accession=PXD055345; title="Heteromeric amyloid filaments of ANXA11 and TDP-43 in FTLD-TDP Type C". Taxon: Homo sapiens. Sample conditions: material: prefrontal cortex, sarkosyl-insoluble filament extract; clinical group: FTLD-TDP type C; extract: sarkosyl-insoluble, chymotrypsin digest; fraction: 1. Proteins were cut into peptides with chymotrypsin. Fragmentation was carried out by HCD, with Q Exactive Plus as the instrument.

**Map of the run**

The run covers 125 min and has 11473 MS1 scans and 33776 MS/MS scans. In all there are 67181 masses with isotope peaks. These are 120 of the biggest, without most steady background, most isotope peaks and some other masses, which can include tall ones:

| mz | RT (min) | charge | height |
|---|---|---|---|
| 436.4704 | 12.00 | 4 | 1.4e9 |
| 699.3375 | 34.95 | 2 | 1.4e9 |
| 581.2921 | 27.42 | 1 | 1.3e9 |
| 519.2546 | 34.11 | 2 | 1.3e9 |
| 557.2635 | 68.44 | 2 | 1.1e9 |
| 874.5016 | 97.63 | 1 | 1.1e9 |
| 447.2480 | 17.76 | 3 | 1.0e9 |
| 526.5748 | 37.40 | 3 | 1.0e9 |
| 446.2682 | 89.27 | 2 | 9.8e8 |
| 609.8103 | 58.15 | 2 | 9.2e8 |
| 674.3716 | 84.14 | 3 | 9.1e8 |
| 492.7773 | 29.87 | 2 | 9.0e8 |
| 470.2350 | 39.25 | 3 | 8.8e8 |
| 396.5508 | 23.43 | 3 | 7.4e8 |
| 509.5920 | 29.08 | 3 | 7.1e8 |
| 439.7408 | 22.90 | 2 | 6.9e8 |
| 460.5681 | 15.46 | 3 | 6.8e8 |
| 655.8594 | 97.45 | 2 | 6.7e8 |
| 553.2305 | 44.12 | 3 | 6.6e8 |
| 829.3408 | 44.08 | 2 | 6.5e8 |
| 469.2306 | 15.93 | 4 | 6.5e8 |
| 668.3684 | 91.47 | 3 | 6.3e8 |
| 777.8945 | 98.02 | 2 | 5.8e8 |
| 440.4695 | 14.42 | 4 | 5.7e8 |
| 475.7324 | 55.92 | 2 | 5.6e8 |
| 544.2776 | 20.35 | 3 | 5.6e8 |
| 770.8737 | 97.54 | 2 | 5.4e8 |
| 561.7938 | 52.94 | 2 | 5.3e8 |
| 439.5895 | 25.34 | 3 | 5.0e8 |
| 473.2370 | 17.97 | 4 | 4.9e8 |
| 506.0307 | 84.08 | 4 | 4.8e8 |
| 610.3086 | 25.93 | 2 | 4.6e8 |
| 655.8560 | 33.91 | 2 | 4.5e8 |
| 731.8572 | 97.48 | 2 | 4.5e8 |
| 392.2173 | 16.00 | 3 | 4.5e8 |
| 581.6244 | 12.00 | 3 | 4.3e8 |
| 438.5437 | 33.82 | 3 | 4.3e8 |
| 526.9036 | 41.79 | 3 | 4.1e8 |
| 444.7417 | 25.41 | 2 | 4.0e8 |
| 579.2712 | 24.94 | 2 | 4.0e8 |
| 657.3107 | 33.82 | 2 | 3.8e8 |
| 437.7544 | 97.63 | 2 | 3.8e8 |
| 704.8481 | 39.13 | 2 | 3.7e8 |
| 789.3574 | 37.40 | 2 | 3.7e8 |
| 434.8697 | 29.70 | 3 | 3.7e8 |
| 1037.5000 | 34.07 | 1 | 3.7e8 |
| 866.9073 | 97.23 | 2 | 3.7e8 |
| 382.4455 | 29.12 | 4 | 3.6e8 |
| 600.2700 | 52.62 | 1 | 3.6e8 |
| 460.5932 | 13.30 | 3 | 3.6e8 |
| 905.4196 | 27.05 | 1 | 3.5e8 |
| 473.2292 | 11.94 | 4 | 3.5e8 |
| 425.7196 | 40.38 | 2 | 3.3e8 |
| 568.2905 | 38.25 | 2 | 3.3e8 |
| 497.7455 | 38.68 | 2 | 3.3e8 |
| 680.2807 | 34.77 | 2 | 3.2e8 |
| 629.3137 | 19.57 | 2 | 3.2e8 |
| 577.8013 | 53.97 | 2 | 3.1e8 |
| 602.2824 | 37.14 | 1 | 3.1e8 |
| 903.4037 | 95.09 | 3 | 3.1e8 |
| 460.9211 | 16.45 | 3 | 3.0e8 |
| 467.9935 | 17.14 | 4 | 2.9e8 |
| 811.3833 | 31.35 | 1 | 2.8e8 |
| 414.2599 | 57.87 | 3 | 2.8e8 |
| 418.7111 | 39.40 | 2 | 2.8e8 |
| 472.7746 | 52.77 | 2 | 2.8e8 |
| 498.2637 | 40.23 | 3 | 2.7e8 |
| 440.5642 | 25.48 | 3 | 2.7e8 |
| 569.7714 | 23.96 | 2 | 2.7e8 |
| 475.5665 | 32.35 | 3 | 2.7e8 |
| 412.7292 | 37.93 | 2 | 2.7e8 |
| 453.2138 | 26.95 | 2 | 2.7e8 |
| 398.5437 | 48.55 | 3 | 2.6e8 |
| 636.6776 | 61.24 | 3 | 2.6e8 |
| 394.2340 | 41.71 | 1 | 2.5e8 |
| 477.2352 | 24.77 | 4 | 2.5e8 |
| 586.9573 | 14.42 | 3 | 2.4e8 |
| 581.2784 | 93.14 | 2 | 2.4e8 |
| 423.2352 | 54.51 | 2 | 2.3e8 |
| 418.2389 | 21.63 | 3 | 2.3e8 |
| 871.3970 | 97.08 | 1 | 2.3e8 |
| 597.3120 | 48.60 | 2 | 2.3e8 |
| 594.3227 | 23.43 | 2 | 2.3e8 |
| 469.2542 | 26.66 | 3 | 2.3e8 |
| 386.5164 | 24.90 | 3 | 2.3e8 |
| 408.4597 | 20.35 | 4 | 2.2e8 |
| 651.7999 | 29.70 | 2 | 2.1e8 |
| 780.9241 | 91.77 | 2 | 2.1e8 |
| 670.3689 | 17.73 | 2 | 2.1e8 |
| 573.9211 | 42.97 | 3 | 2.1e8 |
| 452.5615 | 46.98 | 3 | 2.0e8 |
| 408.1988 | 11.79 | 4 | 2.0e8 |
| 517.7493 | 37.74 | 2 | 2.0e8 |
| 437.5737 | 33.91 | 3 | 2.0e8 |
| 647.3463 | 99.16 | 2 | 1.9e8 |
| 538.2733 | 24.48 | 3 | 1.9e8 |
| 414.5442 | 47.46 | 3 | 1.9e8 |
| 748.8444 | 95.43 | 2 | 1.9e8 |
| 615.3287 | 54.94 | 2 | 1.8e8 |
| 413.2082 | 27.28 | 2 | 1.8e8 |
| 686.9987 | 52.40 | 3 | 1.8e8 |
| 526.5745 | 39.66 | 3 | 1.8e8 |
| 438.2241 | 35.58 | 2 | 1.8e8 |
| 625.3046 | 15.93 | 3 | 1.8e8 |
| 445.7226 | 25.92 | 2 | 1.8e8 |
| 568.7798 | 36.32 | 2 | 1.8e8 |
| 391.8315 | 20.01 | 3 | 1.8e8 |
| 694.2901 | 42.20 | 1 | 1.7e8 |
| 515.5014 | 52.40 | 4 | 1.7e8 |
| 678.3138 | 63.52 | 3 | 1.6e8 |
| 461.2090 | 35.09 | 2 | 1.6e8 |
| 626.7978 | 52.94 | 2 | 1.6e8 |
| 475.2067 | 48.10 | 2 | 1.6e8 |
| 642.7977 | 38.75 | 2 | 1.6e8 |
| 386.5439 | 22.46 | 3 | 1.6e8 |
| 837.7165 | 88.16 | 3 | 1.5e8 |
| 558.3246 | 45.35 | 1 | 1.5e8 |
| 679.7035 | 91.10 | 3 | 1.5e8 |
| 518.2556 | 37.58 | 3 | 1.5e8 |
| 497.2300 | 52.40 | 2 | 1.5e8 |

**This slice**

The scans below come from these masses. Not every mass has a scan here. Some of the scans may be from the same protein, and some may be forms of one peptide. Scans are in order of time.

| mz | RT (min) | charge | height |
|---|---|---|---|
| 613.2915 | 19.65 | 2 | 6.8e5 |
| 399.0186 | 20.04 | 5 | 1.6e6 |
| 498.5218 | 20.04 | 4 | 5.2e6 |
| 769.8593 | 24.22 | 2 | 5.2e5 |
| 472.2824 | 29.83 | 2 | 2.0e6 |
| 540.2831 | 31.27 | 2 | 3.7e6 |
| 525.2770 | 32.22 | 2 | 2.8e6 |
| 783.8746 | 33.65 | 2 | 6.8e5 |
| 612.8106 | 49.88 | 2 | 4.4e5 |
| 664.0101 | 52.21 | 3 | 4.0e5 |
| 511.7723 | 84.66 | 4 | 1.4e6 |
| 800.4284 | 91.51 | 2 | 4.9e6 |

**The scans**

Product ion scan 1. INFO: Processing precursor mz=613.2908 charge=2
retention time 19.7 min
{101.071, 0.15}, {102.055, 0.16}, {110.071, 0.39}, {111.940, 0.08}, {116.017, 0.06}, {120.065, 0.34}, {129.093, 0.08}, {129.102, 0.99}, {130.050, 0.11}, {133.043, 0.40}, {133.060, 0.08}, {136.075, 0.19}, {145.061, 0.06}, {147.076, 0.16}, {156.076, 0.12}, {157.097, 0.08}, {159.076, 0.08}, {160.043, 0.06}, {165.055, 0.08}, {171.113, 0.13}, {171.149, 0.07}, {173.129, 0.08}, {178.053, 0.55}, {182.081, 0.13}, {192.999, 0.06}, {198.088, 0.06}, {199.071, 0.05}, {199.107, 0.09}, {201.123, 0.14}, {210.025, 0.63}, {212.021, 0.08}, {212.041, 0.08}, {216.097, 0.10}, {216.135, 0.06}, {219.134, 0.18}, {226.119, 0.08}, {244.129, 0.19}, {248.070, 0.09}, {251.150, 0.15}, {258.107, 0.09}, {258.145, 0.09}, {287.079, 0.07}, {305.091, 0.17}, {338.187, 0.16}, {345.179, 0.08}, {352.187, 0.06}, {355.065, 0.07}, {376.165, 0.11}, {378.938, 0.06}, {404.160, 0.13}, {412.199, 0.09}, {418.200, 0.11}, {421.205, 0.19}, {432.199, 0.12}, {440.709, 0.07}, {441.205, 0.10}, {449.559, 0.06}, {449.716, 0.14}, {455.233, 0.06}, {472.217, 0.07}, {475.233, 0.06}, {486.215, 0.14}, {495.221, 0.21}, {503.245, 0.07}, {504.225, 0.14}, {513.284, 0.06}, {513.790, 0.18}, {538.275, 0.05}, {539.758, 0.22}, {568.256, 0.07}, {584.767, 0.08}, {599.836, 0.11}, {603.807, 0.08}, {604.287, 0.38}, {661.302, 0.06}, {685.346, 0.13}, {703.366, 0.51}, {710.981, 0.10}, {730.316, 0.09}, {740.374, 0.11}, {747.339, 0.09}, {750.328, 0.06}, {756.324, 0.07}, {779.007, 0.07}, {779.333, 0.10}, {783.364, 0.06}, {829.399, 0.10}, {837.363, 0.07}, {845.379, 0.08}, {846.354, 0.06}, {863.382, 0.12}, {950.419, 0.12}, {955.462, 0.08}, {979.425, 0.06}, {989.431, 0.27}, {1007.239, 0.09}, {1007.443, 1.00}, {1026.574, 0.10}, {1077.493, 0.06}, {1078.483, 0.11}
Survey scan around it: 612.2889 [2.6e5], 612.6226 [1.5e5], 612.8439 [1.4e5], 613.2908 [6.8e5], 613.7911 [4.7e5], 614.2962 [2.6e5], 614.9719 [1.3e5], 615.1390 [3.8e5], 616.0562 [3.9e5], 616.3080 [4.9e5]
Peptide: TGTKDTVC[Carbamidomethyl]SGVT, probability 99%
Marked peaks: 102.055 = y1-H2O; 120.065 = y1; 133.043 = Imm-C(cam); 159.076 = b2; 201.123 = y2-H2O; 219.134 = y2; 226.119 = int SGV-H2O; 244.129 = int SGV; 258.145 = y3-H2O; 287.079 = int C[Carbamidomethyl]SG-H2O; 305.091 = int C[Carbamidomethyl]SG; 345.179 = y4-H2O; 352.187 = b7(2+); 404.160 = int VC[Carbamidomethyl]SG; 432.199 = b8(2+); 486.215 = b5-NH3; 495.221 = b10-H2O(2+); 503.245 = b5; 504.225 = b10(2+); 604.287 = b6; 685.346 = b7-H2O; 703.366 = b7; 845.379 = b8-H2O; 846.354 = b8-NH3; 863.382 = b8; 950.419 = b9; 989.431 = b10-H2O; 1007.443 = b10

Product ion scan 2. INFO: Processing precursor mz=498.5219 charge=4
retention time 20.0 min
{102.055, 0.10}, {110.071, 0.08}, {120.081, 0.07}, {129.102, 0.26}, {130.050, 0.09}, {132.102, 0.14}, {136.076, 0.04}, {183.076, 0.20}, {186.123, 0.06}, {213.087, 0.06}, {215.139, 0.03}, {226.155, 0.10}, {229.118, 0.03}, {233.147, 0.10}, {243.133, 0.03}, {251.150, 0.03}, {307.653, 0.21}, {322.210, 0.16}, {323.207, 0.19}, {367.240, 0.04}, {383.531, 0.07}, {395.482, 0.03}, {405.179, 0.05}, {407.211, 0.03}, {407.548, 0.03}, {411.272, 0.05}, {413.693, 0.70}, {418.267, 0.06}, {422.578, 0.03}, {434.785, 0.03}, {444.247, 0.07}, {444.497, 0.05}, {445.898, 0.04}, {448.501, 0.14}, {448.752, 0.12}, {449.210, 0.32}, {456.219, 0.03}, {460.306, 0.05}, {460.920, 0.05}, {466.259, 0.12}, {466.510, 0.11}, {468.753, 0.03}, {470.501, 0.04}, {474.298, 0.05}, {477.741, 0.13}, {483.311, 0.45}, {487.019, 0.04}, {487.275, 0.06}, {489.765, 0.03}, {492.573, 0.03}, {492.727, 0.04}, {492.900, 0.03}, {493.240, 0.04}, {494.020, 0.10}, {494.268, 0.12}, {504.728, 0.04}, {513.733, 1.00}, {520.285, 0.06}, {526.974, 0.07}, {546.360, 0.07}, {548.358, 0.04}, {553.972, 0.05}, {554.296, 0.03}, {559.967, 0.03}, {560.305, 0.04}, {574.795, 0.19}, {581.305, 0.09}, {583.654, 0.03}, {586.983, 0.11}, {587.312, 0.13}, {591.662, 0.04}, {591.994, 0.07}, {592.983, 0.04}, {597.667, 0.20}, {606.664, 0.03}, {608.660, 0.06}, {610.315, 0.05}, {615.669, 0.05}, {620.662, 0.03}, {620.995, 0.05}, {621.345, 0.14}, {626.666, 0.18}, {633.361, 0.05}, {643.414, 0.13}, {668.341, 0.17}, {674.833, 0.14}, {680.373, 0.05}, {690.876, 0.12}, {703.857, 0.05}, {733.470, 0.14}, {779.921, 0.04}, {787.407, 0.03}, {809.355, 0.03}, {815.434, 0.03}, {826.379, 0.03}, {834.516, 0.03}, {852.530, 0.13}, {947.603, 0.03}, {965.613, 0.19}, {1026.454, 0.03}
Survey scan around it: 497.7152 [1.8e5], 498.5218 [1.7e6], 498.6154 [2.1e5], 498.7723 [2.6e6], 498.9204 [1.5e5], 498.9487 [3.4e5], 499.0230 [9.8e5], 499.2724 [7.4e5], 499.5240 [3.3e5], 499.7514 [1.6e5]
Peptide: [Acetyl]-SAPDEGRRDPPKPKGKTL, probability 99%
Marked peaks: 102.055 = a1; 130.050 = b1; 132.102 = y1; 183.076 = b2-H2O; 215.139 = y2-H2O; 233.147 = y2; 322.210 = y6(2+); 323.207 = int PPK; 411.272 = int KPKG; 418.267 = y4; 434.785 = y8(2+); 448.501 = y16(4+); 448.752 = y16(4+)+i; 456.219 = b8(2+); 466.259 = y17(4+); 466.510 = y17(4+)+i; 483.311 = y9(2+); 494.020 = precursor-H2O(4+); 494.268 = precursor-NH3(4+); 504.728 = b9-H2O(2+); 513.733 = b9(2+); 526.974 = y14(3+); 546.360 = y5; 548.358 = int PPKPK; 586.983 = b16(3+); 587.312 = b16(3+)+i; 597.667 = y16(3+); 620.662 = b17(3+); 620.995 = b17(3+)+i; 621.345 = y17(3+); 643.414 = y6; 674.833 = b12(2+); 787.407 = b14(2+); 947.603 = y9-H2O; 965.613 = y9; 1026.454 = b9

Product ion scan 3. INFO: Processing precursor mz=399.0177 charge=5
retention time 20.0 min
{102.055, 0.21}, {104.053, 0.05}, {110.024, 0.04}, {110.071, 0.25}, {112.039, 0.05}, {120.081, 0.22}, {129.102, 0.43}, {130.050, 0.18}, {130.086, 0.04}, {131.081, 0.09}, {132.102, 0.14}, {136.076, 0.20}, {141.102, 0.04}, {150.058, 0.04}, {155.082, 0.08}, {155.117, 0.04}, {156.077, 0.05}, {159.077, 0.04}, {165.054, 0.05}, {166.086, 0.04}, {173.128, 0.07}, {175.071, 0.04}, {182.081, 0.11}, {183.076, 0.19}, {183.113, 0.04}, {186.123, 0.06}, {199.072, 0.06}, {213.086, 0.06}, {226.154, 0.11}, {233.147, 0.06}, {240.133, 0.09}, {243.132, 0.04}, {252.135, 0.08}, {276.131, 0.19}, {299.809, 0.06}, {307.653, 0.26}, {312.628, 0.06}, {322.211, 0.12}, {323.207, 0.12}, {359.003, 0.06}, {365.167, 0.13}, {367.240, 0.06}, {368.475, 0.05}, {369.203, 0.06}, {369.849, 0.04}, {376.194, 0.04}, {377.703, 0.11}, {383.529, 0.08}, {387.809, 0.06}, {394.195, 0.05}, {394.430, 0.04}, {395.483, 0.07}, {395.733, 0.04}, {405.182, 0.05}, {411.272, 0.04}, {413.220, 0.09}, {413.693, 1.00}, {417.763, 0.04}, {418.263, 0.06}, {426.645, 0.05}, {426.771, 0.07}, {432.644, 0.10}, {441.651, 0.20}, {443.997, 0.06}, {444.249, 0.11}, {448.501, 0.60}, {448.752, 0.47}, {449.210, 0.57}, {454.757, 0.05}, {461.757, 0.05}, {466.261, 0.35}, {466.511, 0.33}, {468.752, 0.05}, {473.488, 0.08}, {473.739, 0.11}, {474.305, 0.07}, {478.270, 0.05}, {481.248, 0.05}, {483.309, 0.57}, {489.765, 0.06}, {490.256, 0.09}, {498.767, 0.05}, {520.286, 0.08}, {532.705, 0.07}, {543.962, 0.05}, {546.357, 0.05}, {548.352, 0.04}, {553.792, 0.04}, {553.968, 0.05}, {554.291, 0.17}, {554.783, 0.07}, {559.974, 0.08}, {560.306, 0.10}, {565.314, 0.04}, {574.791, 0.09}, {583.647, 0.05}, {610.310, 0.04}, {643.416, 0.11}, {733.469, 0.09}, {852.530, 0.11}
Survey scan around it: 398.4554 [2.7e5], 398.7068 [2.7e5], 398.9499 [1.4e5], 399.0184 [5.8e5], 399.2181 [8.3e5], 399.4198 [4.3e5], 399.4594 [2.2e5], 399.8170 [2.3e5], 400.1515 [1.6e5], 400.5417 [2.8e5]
The same neutral mass as scan 2, in a different charge state and at about the same time. Shared peaks include that scan's b1, y1, y2, y4, y5, y6, y6(2+) and y9(2+).
Peptide: [Acetyl]-SAPDEGRRDPPKPKGKTL, probability 90%
Marked peaks: 102.055 = a1; 130.050 = b1; 132.102 = y1; 183.076 = b2-H2O; 233.147 = y2; 322.211 = y6(2+); 359.003 = y16(5+); 418.263 = y4; 474.305 = y9-H2O(2+); 483.309 = y9(2+); 546.357 = y5; 565.314 = y15(3+); 643.416 = y6

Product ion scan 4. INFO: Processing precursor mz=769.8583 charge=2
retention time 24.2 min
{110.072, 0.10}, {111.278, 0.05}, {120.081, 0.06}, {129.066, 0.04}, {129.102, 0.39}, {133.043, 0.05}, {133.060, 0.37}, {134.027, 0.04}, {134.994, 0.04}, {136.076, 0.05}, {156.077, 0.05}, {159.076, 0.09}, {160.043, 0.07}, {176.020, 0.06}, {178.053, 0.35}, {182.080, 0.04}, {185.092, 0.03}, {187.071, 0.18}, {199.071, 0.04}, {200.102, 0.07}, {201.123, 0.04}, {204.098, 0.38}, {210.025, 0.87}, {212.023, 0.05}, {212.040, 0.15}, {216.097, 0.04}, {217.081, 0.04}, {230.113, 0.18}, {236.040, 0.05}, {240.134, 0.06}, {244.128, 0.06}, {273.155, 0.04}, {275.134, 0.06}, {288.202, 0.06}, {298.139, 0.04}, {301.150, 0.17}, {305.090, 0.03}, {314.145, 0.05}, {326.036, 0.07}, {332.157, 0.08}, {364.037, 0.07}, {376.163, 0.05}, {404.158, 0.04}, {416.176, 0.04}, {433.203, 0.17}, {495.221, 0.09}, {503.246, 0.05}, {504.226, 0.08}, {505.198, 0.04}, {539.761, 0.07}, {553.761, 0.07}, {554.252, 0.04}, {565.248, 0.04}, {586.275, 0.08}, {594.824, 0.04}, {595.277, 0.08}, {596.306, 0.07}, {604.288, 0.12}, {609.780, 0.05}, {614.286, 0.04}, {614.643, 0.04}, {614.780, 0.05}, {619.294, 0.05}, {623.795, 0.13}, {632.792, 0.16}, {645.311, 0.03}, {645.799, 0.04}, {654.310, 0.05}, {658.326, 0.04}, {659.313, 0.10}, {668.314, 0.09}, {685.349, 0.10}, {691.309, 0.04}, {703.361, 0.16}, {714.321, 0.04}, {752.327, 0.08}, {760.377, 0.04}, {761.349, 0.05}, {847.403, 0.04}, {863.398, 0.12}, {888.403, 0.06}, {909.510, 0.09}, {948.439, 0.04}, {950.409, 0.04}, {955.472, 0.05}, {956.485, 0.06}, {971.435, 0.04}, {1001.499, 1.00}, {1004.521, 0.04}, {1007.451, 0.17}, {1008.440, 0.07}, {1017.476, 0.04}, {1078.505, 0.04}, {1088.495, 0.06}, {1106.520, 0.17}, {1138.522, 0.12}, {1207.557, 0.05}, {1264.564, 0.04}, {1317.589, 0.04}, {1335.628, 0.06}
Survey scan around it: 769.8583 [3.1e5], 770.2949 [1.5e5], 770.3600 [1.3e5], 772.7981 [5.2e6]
Compared with scan 1, the neutral mass is about 313.13 Da heavier. The peaks in common include scan 1's b2, b5, b6, b7, b8, b10 and b10(2+). Shifted by that mass: that scan's y1 to 433.203 (y5 here).
Peptide: TGTKDTVC[Carbamidomethyl]SGVTGAAN, probability 99%
Marked peaks: 133.043 = Imm-C(cam); 133.060 = y1; 159.076 = b2; 187.071 = y2-NH3; 200.102 = int GAA; 204.098 = y2; 230.113 = int TGA; 244.128 = int SGV; 275.134 = y3; 301.150 = int TGAA; 305.090 = int C[Carbamidomethyl]SG; 314.145 = y4-H2O; 332.157 = y4; 404.158 = int VC[Carbamidomethyl]SG; 416.176 = y5-NH3; 433.203 = y5; 495.221 = b10-H2O(2+); 503.246 = b5; 504.226 = b10(2+); 553.761 = b11(2+); 595.277 = b12-H2O(2+); 604.288 = b6; 623.795 = b13-H2O(2+); 632.792 = b13(2+); 668.314 = b14(2+); 685.349 = b7-H2O; 703.361 = b7; 761.349 = precursor-NH3(2+); 863.398 = b8; 1007.451 = b10; 1088.495 = b11-H2O; 1106.520 = b11; 1207.557 = b12; 1335.628 = b14

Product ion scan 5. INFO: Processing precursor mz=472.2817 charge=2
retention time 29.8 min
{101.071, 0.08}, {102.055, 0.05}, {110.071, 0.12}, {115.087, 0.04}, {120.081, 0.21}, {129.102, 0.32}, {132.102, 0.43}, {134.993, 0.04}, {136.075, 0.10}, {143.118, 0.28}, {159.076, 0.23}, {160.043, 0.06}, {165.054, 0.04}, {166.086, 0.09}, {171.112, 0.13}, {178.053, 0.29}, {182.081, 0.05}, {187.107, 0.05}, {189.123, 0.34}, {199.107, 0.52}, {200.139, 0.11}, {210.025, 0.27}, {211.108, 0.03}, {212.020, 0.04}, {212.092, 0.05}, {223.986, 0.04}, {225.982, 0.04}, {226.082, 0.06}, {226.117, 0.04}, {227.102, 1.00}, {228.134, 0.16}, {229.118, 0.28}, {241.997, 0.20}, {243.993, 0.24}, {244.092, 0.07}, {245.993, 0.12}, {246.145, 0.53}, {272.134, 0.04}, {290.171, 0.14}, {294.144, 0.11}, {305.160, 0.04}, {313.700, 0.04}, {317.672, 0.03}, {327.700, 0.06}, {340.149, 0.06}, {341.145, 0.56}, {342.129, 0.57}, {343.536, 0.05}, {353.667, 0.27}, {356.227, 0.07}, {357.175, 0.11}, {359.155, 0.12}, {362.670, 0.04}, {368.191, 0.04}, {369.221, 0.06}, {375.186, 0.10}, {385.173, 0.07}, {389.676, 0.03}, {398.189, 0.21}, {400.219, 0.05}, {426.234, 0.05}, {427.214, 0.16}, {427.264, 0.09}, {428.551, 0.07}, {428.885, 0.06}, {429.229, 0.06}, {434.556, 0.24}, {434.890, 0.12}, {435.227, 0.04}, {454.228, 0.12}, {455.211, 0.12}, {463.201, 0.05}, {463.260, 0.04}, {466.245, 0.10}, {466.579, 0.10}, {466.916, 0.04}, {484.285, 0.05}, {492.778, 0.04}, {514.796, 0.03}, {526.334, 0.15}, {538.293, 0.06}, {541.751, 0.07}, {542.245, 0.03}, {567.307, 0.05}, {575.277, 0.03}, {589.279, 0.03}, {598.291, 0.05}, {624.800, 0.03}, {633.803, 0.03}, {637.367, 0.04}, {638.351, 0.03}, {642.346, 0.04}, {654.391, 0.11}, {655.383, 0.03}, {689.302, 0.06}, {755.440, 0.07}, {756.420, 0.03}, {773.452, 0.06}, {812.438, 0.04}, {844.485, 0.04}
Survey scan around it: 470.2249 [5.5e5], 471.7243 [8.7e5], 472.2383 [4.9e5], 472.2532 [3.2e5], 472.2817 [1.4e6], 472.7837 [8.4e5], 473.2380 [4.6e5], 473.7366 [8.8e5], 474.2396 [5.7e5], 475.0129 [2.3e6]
Peptide: VAKGAVQTGL, probability 99%
Marked peaks: 101.071 = Imm-Q; 132.102 = y1; 143.118 = a2; 171.112 = b2; 189.123 = y2; 290.171 = y3; 327.700 = b7(2+); 356.227 = b4; 369.221 = b8-H2O(2+); 400.219 = y4-H2O; 427.264 = b5; 526.334 = b6; 637.367 = b7-NH3; 654.391 = b7; 755.440 = b8; 756.420 = y8-NH3; 773.452 = y8; 844.485 = y9

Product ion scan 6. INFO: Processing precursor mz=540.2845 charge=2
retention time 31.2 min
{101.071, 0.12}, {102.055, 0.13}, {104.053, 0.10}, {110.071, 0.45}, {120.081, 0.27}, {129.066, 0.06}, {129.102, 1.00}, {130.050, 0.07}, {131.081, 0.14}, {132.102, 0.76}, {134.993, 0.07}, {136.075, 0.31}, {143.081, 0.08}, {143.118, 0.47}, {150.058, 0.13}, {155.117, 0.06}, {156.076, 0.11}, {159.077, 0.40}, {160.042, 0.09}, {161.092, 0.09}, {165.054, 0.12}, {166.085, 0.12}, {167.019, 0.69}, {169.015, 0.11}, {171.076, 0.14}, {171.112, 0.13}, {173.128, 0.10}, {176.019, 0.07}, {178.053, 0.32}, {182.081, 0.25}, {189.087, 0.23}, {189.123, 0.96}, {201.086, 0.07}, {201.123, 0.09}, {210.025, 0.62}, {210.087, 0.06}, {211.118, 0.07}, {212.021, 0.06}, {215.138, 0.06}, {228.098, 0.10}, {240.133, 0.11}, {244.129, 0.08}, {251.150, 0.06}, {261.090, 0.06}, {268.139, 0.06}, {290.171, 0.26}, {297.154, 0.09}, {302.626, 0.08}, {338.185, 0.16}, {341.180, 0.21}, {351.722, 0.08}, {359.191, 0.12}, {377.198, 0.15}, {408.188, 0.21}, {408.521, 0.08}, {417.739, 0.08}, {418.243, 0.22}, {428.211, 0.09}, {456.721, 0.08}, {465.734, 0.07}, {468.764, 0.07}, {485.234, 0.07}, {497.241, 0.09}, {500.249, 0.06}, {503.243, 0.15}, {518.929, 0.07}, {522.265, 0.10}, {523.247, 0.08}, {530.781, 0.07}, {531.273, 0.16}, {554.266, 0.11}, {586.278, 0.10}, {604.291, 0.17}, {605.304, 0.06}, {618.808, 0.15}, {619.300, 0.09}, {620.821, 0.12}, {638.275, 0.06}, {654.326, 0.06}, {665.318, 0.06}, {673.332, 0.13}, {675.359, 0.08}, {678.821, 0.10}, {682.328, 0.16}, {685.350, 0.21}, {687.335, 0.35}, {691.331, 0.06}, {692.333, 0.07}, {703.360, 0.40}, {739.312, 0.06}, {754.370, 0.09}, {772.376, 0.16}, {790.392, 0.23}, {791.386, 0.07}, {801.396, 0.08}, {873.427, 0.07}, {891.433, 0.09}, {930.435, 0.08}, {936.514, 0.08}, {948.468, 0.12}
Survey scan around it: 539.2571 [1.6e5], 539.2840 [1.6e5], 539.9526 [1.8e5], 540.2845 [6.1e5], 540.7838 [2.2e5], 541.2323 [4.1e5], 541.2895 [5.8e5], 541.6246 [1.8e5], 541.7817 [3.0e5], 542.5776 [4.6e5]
Peptide: TGTKDTVSTGL, probability 99%
Marked peaks: 131.081 = a2; 132.102 = y1; 159.077 = b2; 171.112 = y2-H2O; 189.123 = y2; 290.171 = y3; 359.191 = y4-H2O; 377.198 = y4; 465.734 = b10-H2O(2+); 485.234 = b5-H2O; 503.243 = b5; 531.273 = precursor-H2O(2+); 586.278 = b6-H2O; 604.291 = b6; 685.350 = b7-H2O; 692.333 = y7; 703.360 = b7; 772.376 = b8-H2O; 790.392 = b8; 873.427 = b9-H2O; 891.433 = b9; 930.435 = b10-H2O; 948.468 = b10

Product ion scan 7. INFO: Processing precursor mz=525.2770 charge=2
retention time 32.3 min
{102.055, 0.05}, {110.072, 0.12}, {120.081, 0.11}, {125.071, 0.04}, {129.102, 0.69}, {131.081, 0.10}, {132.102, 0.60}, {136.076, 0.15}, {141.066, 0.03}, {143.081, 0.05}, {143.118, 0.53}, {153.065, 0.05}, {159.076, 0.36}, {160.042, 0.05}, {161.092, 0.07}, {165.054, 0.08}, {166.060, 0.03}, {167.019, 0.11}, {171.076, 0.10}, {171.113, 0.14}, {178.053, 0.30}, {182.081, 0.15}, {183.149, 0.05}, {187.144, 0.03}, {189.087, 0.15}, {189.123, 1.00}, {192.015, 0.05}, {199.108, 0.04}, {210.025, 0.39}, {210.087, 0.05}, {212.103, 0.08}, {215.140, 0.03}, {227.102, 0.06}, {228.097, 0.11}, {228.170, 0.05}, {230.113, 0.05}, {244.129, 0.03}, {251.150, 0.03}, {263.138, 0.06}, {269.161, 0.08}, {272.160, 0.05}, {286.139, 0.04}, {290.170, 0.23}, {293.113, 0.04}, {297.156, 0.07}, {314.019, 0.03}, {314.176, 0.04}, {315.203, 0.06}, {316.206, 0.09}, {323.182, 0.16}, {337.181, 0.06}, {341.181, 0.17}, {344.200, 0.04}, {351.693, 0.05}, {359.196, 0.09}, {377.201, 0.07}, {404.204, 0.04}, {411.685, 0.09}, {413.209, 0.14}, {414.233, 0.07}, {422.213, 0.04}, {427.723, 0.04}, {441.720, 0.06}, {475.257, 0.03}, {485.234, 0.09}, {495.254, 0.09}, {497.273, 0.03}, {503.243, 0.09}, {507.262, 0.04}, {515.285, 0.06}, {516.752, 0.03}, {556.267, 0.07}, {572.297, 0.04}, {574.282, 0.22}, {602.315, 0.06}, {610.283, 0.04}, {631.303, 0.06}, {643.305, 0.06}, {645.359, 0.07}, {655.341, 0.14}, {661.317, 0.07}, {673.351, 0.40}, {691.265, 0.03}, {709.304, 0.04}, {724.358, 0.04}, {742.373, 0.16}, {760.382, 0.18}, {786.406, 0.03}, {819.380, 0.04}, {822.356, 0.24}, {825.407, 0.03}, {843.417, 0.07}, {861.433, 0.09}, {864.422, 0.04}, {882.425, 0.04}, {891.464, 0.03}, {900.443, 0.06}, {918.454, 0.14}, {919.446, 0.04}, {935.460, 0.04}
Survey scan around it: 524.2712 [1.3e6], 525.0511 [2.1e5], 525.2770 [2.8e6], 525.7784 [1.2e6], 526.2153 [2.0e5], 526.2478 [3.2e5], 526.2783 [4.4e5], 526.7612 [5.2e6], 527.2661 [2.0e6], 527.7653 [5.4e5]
Peptide: TGTKDAVSTGL, probability 99%
Marked peaks: 131.081 = a2; 132.102 = y1; 141.066 = b2-H2O; 159.076 = b2; 171.113 = y2-H2O; 189.123 = y2; 272.160 = y3-H2O; 286.139 = int DAV; 290.170 = y3; 337.181 = b7(2+); 359.196 = y4-H2O; 377.201 = y4; 414.233 = int KDAV; 422.213 = b9-H2O(2+); 485.234 = b5-H2O; 503.243 = b5; 556.267 = b6-H2O; 574.282 = b6; 645.359 = a7; 655.341 = b7-H2O; 673.351 = b7; 742.373 = b8-H2O; 760.382 = b8; 843.417 = b9-H2O; 861.433 = b9; 900.443 = b10-H2O; 918.454 = b10

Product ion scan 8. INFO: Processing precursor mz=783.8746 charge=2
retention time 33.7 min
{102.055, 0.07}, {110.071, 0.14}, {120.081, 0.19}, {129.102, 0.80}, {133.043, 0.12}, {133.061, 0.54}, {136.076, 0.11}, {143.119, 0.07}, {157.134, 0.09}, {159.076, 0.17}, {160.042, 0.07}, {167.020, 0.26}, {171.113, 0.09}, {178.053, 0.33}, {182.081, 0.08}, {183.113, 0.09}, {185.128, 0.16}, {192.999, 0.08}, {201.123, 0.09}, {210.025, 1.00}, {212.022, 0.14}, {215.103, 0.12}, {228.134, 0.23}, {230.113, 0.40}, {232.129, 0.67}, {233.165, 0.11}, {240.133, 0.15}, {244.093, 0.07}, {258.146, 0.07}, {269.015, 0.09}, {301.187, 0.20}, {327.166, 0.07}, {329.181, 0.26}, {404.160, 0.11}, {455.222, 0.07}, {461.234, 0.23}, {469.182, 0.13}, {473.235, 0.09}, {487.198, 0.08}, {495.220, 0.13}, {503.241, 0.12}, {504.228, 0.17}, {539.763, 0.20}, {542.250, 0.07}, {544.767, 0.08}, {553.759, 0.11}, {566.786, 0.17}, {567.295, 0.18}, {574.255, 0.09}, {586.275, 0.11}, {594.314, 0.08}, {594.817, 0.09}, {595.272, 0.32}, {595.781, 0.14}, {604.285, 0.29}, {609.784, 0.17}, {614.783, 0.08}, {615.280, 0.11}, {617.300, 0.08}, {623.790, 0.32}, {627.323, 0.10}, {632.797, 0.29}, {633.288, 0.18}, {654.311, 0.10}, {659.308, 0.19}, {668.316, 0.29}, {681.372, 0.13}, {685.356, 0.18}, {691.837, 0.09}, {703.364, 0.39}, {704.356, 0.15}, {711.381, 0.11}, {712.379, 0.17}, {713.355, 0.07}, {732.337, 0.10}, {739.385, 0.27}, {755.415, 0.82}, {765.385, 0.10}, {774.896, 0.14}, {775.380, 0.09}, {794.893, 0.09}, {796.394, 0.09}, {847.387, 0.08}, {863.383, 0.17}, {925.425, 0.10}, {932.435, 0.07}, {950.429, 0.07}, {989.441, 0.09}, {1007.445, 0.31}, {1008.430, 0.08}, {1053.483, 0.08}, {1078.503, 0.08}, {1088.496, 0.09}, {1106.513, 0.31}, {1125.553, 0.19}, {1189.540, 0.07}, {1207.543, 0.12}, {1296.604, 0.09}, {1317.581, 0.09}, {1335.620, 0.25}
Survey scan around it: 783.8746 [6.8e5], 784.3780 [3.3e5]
Compared with scan 1, the neutral mass is about 341.17 Da heavier. Recurring here: that scan's b2, b5, b6, b7, b8, b9, b10 and b10(2+). Shifted by that mass: that scan's y1 to 461.234 (y5 here).
Peptide: TGTKDTVC[Carbamidomethyl]SGVTGAVN, probability 99%
Marked peaks: 133.043 = Imm-C(cam); 133.061 = y1; 159.076 = b2; 215.103 = y2-NH3; 228.134 = int GAV; 230.113 = int TGA; 232.129 = y2; 240.133 = int GVT-H2O; 258.146 = int GVT; 329.181 = int VTGA; 404.160 = int VC[Carbamidomethyl]SG; 461.234 = y5; 495.220 = b10-H2O(2+); 503.241 = b5; 504.228 = b10(2+); 553.759 = b11(2+); 586.275 = b6-H2O; 595.272 = b12-H2O(2+); 595.781 = b12-NH3(2+); 604.285 = b6; 623.790 = b13-H2O(2+); 632.797 = b13(2+); 654.311 = y13(2+); 659.308 = b14-H2O(2+); 668.316 = b14(2+); 685.356 = b7-H2O; 703.364 = b7; 704.356 = y8; 863.383 = b8; 950.429 = b9; 989.441 = b10-H2O; 1007.445 = b10; 1088.496 = b11-H2O; 1106.513 = b11; 1189.540 = b12-H2O; 1207.543 = b12; 1335.620 = b14

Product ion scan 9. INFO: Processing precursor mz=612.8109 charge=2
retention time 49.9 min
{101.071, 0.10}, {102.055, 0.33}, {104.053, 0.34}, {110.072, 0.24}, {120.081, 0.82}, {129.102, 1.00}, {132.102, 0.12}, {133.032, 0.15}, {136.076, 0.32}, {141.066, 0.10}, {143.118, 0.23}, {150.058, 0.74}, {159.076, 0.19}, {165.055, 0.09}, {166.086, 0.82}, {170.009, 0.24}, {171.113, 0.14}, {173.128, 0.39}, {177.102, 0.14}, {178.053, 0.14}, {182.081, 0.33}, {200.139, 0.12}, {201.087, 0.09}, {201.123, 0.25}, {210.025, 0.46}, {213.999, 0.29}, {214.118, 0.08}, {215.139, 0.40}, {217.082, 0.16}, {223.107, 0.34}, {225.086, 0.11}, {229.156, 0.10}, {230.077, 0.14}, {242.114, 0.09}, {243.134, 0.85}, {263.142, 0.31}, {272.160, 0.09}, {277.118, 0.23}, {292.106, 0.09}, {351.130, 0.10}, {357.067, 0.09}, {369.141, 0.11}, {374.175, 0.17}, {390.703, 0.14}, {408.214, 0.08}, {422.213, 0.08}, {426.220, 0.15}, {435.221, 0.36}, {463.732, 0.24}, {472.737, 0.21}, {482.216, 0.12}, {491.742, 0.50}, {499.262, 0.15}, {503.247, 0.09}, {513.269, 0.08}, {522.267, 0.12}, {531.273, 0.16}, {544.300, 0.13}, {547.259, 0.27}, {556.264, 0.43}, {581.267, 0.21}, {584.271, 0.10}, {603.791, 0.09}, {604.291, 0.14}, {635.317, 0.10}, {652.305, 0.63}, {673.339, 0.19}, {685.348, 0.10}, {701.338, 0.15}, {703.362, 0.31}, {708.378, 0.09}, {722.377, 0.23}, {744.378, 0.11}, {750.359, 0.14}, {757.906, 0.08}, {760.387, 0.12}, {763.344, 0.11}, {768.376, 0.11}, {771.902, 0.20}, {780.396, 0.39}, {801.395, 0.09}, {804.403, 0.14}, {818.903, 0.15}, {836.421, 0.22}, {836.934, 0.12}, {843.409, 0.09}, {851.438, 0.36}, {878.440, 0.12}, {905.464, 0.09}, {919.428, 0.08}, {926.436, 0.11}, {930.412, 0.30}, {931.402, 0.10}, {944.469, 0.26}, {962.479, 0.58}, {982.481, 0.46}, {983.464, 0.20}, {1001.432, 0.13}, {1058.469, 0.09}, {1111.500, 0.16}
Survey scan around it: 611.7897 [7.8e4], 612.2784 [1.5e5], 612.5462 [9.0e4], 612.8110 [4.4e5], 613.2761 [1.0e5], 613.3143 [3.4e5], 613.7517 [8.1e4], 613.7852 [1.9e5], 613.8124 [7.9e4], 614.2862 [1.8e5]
Peptide: TGTKDTVTTGLM, probability 99%
Marked peaks: 104.053 = Imm-M; 141.066 = b2-H2O; 150.058 = y1; 159.076 = b2; 242.114 = b3-H2O; 263.142 = y2; 472.737 = b10-H2O(2+); 503.247 = b5; 522.267 = y5; 604.291 = b6; 685.348 = b7-H2O; 703.362 = b7; 722.377 = y7; 804.403 = b8; 905.464 = b9; 944.469 = b10-H2O; 962.479 = b10

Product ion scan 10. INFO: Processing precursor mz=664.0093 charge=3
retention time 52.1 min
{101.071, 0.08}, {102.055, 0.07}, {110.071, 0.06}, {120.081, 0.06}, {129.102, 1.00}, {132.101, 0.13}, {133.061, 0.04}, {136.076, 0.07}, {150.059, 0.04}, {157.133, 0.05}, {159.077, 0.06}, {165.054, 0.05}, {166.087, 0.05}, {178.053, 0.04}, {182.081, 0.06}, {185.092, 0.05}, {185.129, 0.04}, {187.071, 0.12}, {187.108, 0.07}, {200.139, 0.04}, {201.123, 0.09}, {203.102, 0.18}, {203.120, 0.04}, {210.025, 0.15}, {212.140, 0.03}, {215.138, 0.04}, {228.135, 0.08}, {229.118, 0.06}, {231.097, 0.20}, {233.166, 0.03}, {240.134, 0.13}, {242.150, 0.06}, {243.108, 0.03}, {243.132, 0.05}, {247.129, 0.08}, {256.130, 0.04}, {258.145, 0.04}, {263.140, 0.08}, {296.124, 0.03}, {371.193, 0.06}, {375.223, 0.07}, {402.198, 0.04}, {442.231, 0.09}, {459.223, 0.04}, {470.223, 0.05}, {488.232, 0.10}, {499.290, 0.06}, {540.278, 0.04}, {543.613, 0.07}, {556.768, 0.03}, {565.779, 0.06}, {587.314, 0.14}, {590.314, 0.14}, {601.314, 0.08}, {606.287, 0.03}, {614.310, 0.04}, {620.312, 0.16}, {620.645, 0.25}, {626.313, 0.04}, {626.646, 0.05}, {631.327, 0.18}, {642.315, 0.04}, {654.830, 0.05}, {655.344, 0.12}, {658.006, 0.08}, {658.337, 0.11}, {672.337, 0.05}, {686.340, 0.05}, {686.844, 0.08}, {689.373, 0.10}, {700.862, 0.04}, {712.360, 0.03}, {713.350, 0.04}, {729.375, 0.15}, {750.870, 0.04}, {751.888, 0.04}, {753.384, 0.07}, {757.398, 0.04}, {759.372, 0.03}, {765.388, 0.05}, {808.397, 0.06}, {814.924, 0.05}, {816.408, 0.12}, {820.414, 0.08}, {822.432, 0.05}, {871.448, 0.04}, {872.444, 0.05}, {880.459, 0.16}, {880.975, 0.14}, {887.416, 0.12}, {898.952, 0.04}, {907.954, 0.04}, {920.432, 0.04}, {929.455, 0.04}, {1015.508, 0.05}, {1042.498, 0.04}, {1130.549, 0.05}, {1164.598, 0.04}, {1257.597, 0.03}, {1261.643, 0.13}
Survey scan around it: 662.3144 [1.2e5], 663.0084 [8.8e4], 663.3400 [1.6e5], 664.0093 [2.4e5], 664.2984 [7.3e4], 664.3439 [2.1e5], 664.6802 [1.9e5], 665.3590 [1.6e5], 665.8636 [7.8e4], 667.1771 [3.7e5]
Peptide: TEKELQPSEKMVSGAKDL, probability 99%
Marked peaks: 101.071 = Imm-Q; 102.055 = Imm-E; 132.101 = y1; 203.102 = a2; 229.118 = y2-H2O; 231.097 = b2; 247.129 = y2; 371.193 = int ELQ; 375.223 = y3; 402.198 = y8-NH3(2+); 470.223 = b4-H2O; 488.232 = b4; 587.314 = y16(3+); 590.314 = y6; 601.314 = b5; 631.327 = y12(2+); 642.315 = b11-H2O(2+); 658.006 = precursor-H2O(3+); 658.337 = precursor-NH3(3+); 672.337 = int PSEKMV; 686.340 = y13-H2O(2+); 686.844 = y13-NH3(2+); 689.373 = y7; 700.862 = b12(2+); 712.360 = b6-NH3; 729.375 = b6; 751.888 = y14(2+); 808.397 = b15(2+); 816.408 = y15(2+); 820.414 = y8; 871.448 = y16-H2O(2+); 872.444 = b16(2+); 880.459 = y16(2+); 1042.498 = b9; 1164.598 = y11; 1261.643 = y12

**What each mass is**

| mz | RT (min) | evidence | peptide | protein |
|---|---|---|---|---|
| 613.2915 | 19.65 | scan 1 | TGTKDTVC[Carbamidomethyl]SGVT | PLIN4 |
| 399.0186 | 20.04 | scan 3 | [Acetyl]-SAPDEGRRDPPKPKGKTL | PLIN4 |
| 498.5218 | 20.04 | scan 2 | [Acetyl]-SAPDEGRRDPPKPKGKTL | PLIN4 |
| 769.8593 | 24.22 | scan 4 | TGTKDTVC[Carbamidomethyl]SGVTGAAN | PLIN4 |
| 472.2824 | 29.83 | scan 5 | VAKGAVQTGL | PLIN4 |
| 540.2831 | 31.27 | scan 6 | TGTKDTVSTGL | PLIN4 |
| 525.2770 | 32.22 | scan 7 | TGTKDAVSTGL | PLIN4 |
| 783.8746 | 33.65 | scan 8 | TGTKDTVC[Carbamidomethyl]SGVTGAVN | PLIN4 |
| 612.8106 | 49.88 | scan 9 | TGTKDTVTTGLM | PLIN4 |
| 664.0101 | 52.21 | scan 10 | TEKELQPSEKMVSGAKDL | PLIN4 |
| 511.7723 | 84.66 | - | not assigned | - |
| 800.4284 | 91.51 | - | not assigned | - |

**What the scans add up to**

- Scans 1, 2, 3, 4, 5, 6, 7, 8, 9 and 10: 9 peptides of Perilipin-4 (PLIN4, Q96Q06). These scans cover residues 2-19, 77-94, 166-176, 232-242, 265-276, 463-478, 644-653, 694-705 and 925-940 of its 1371 residues.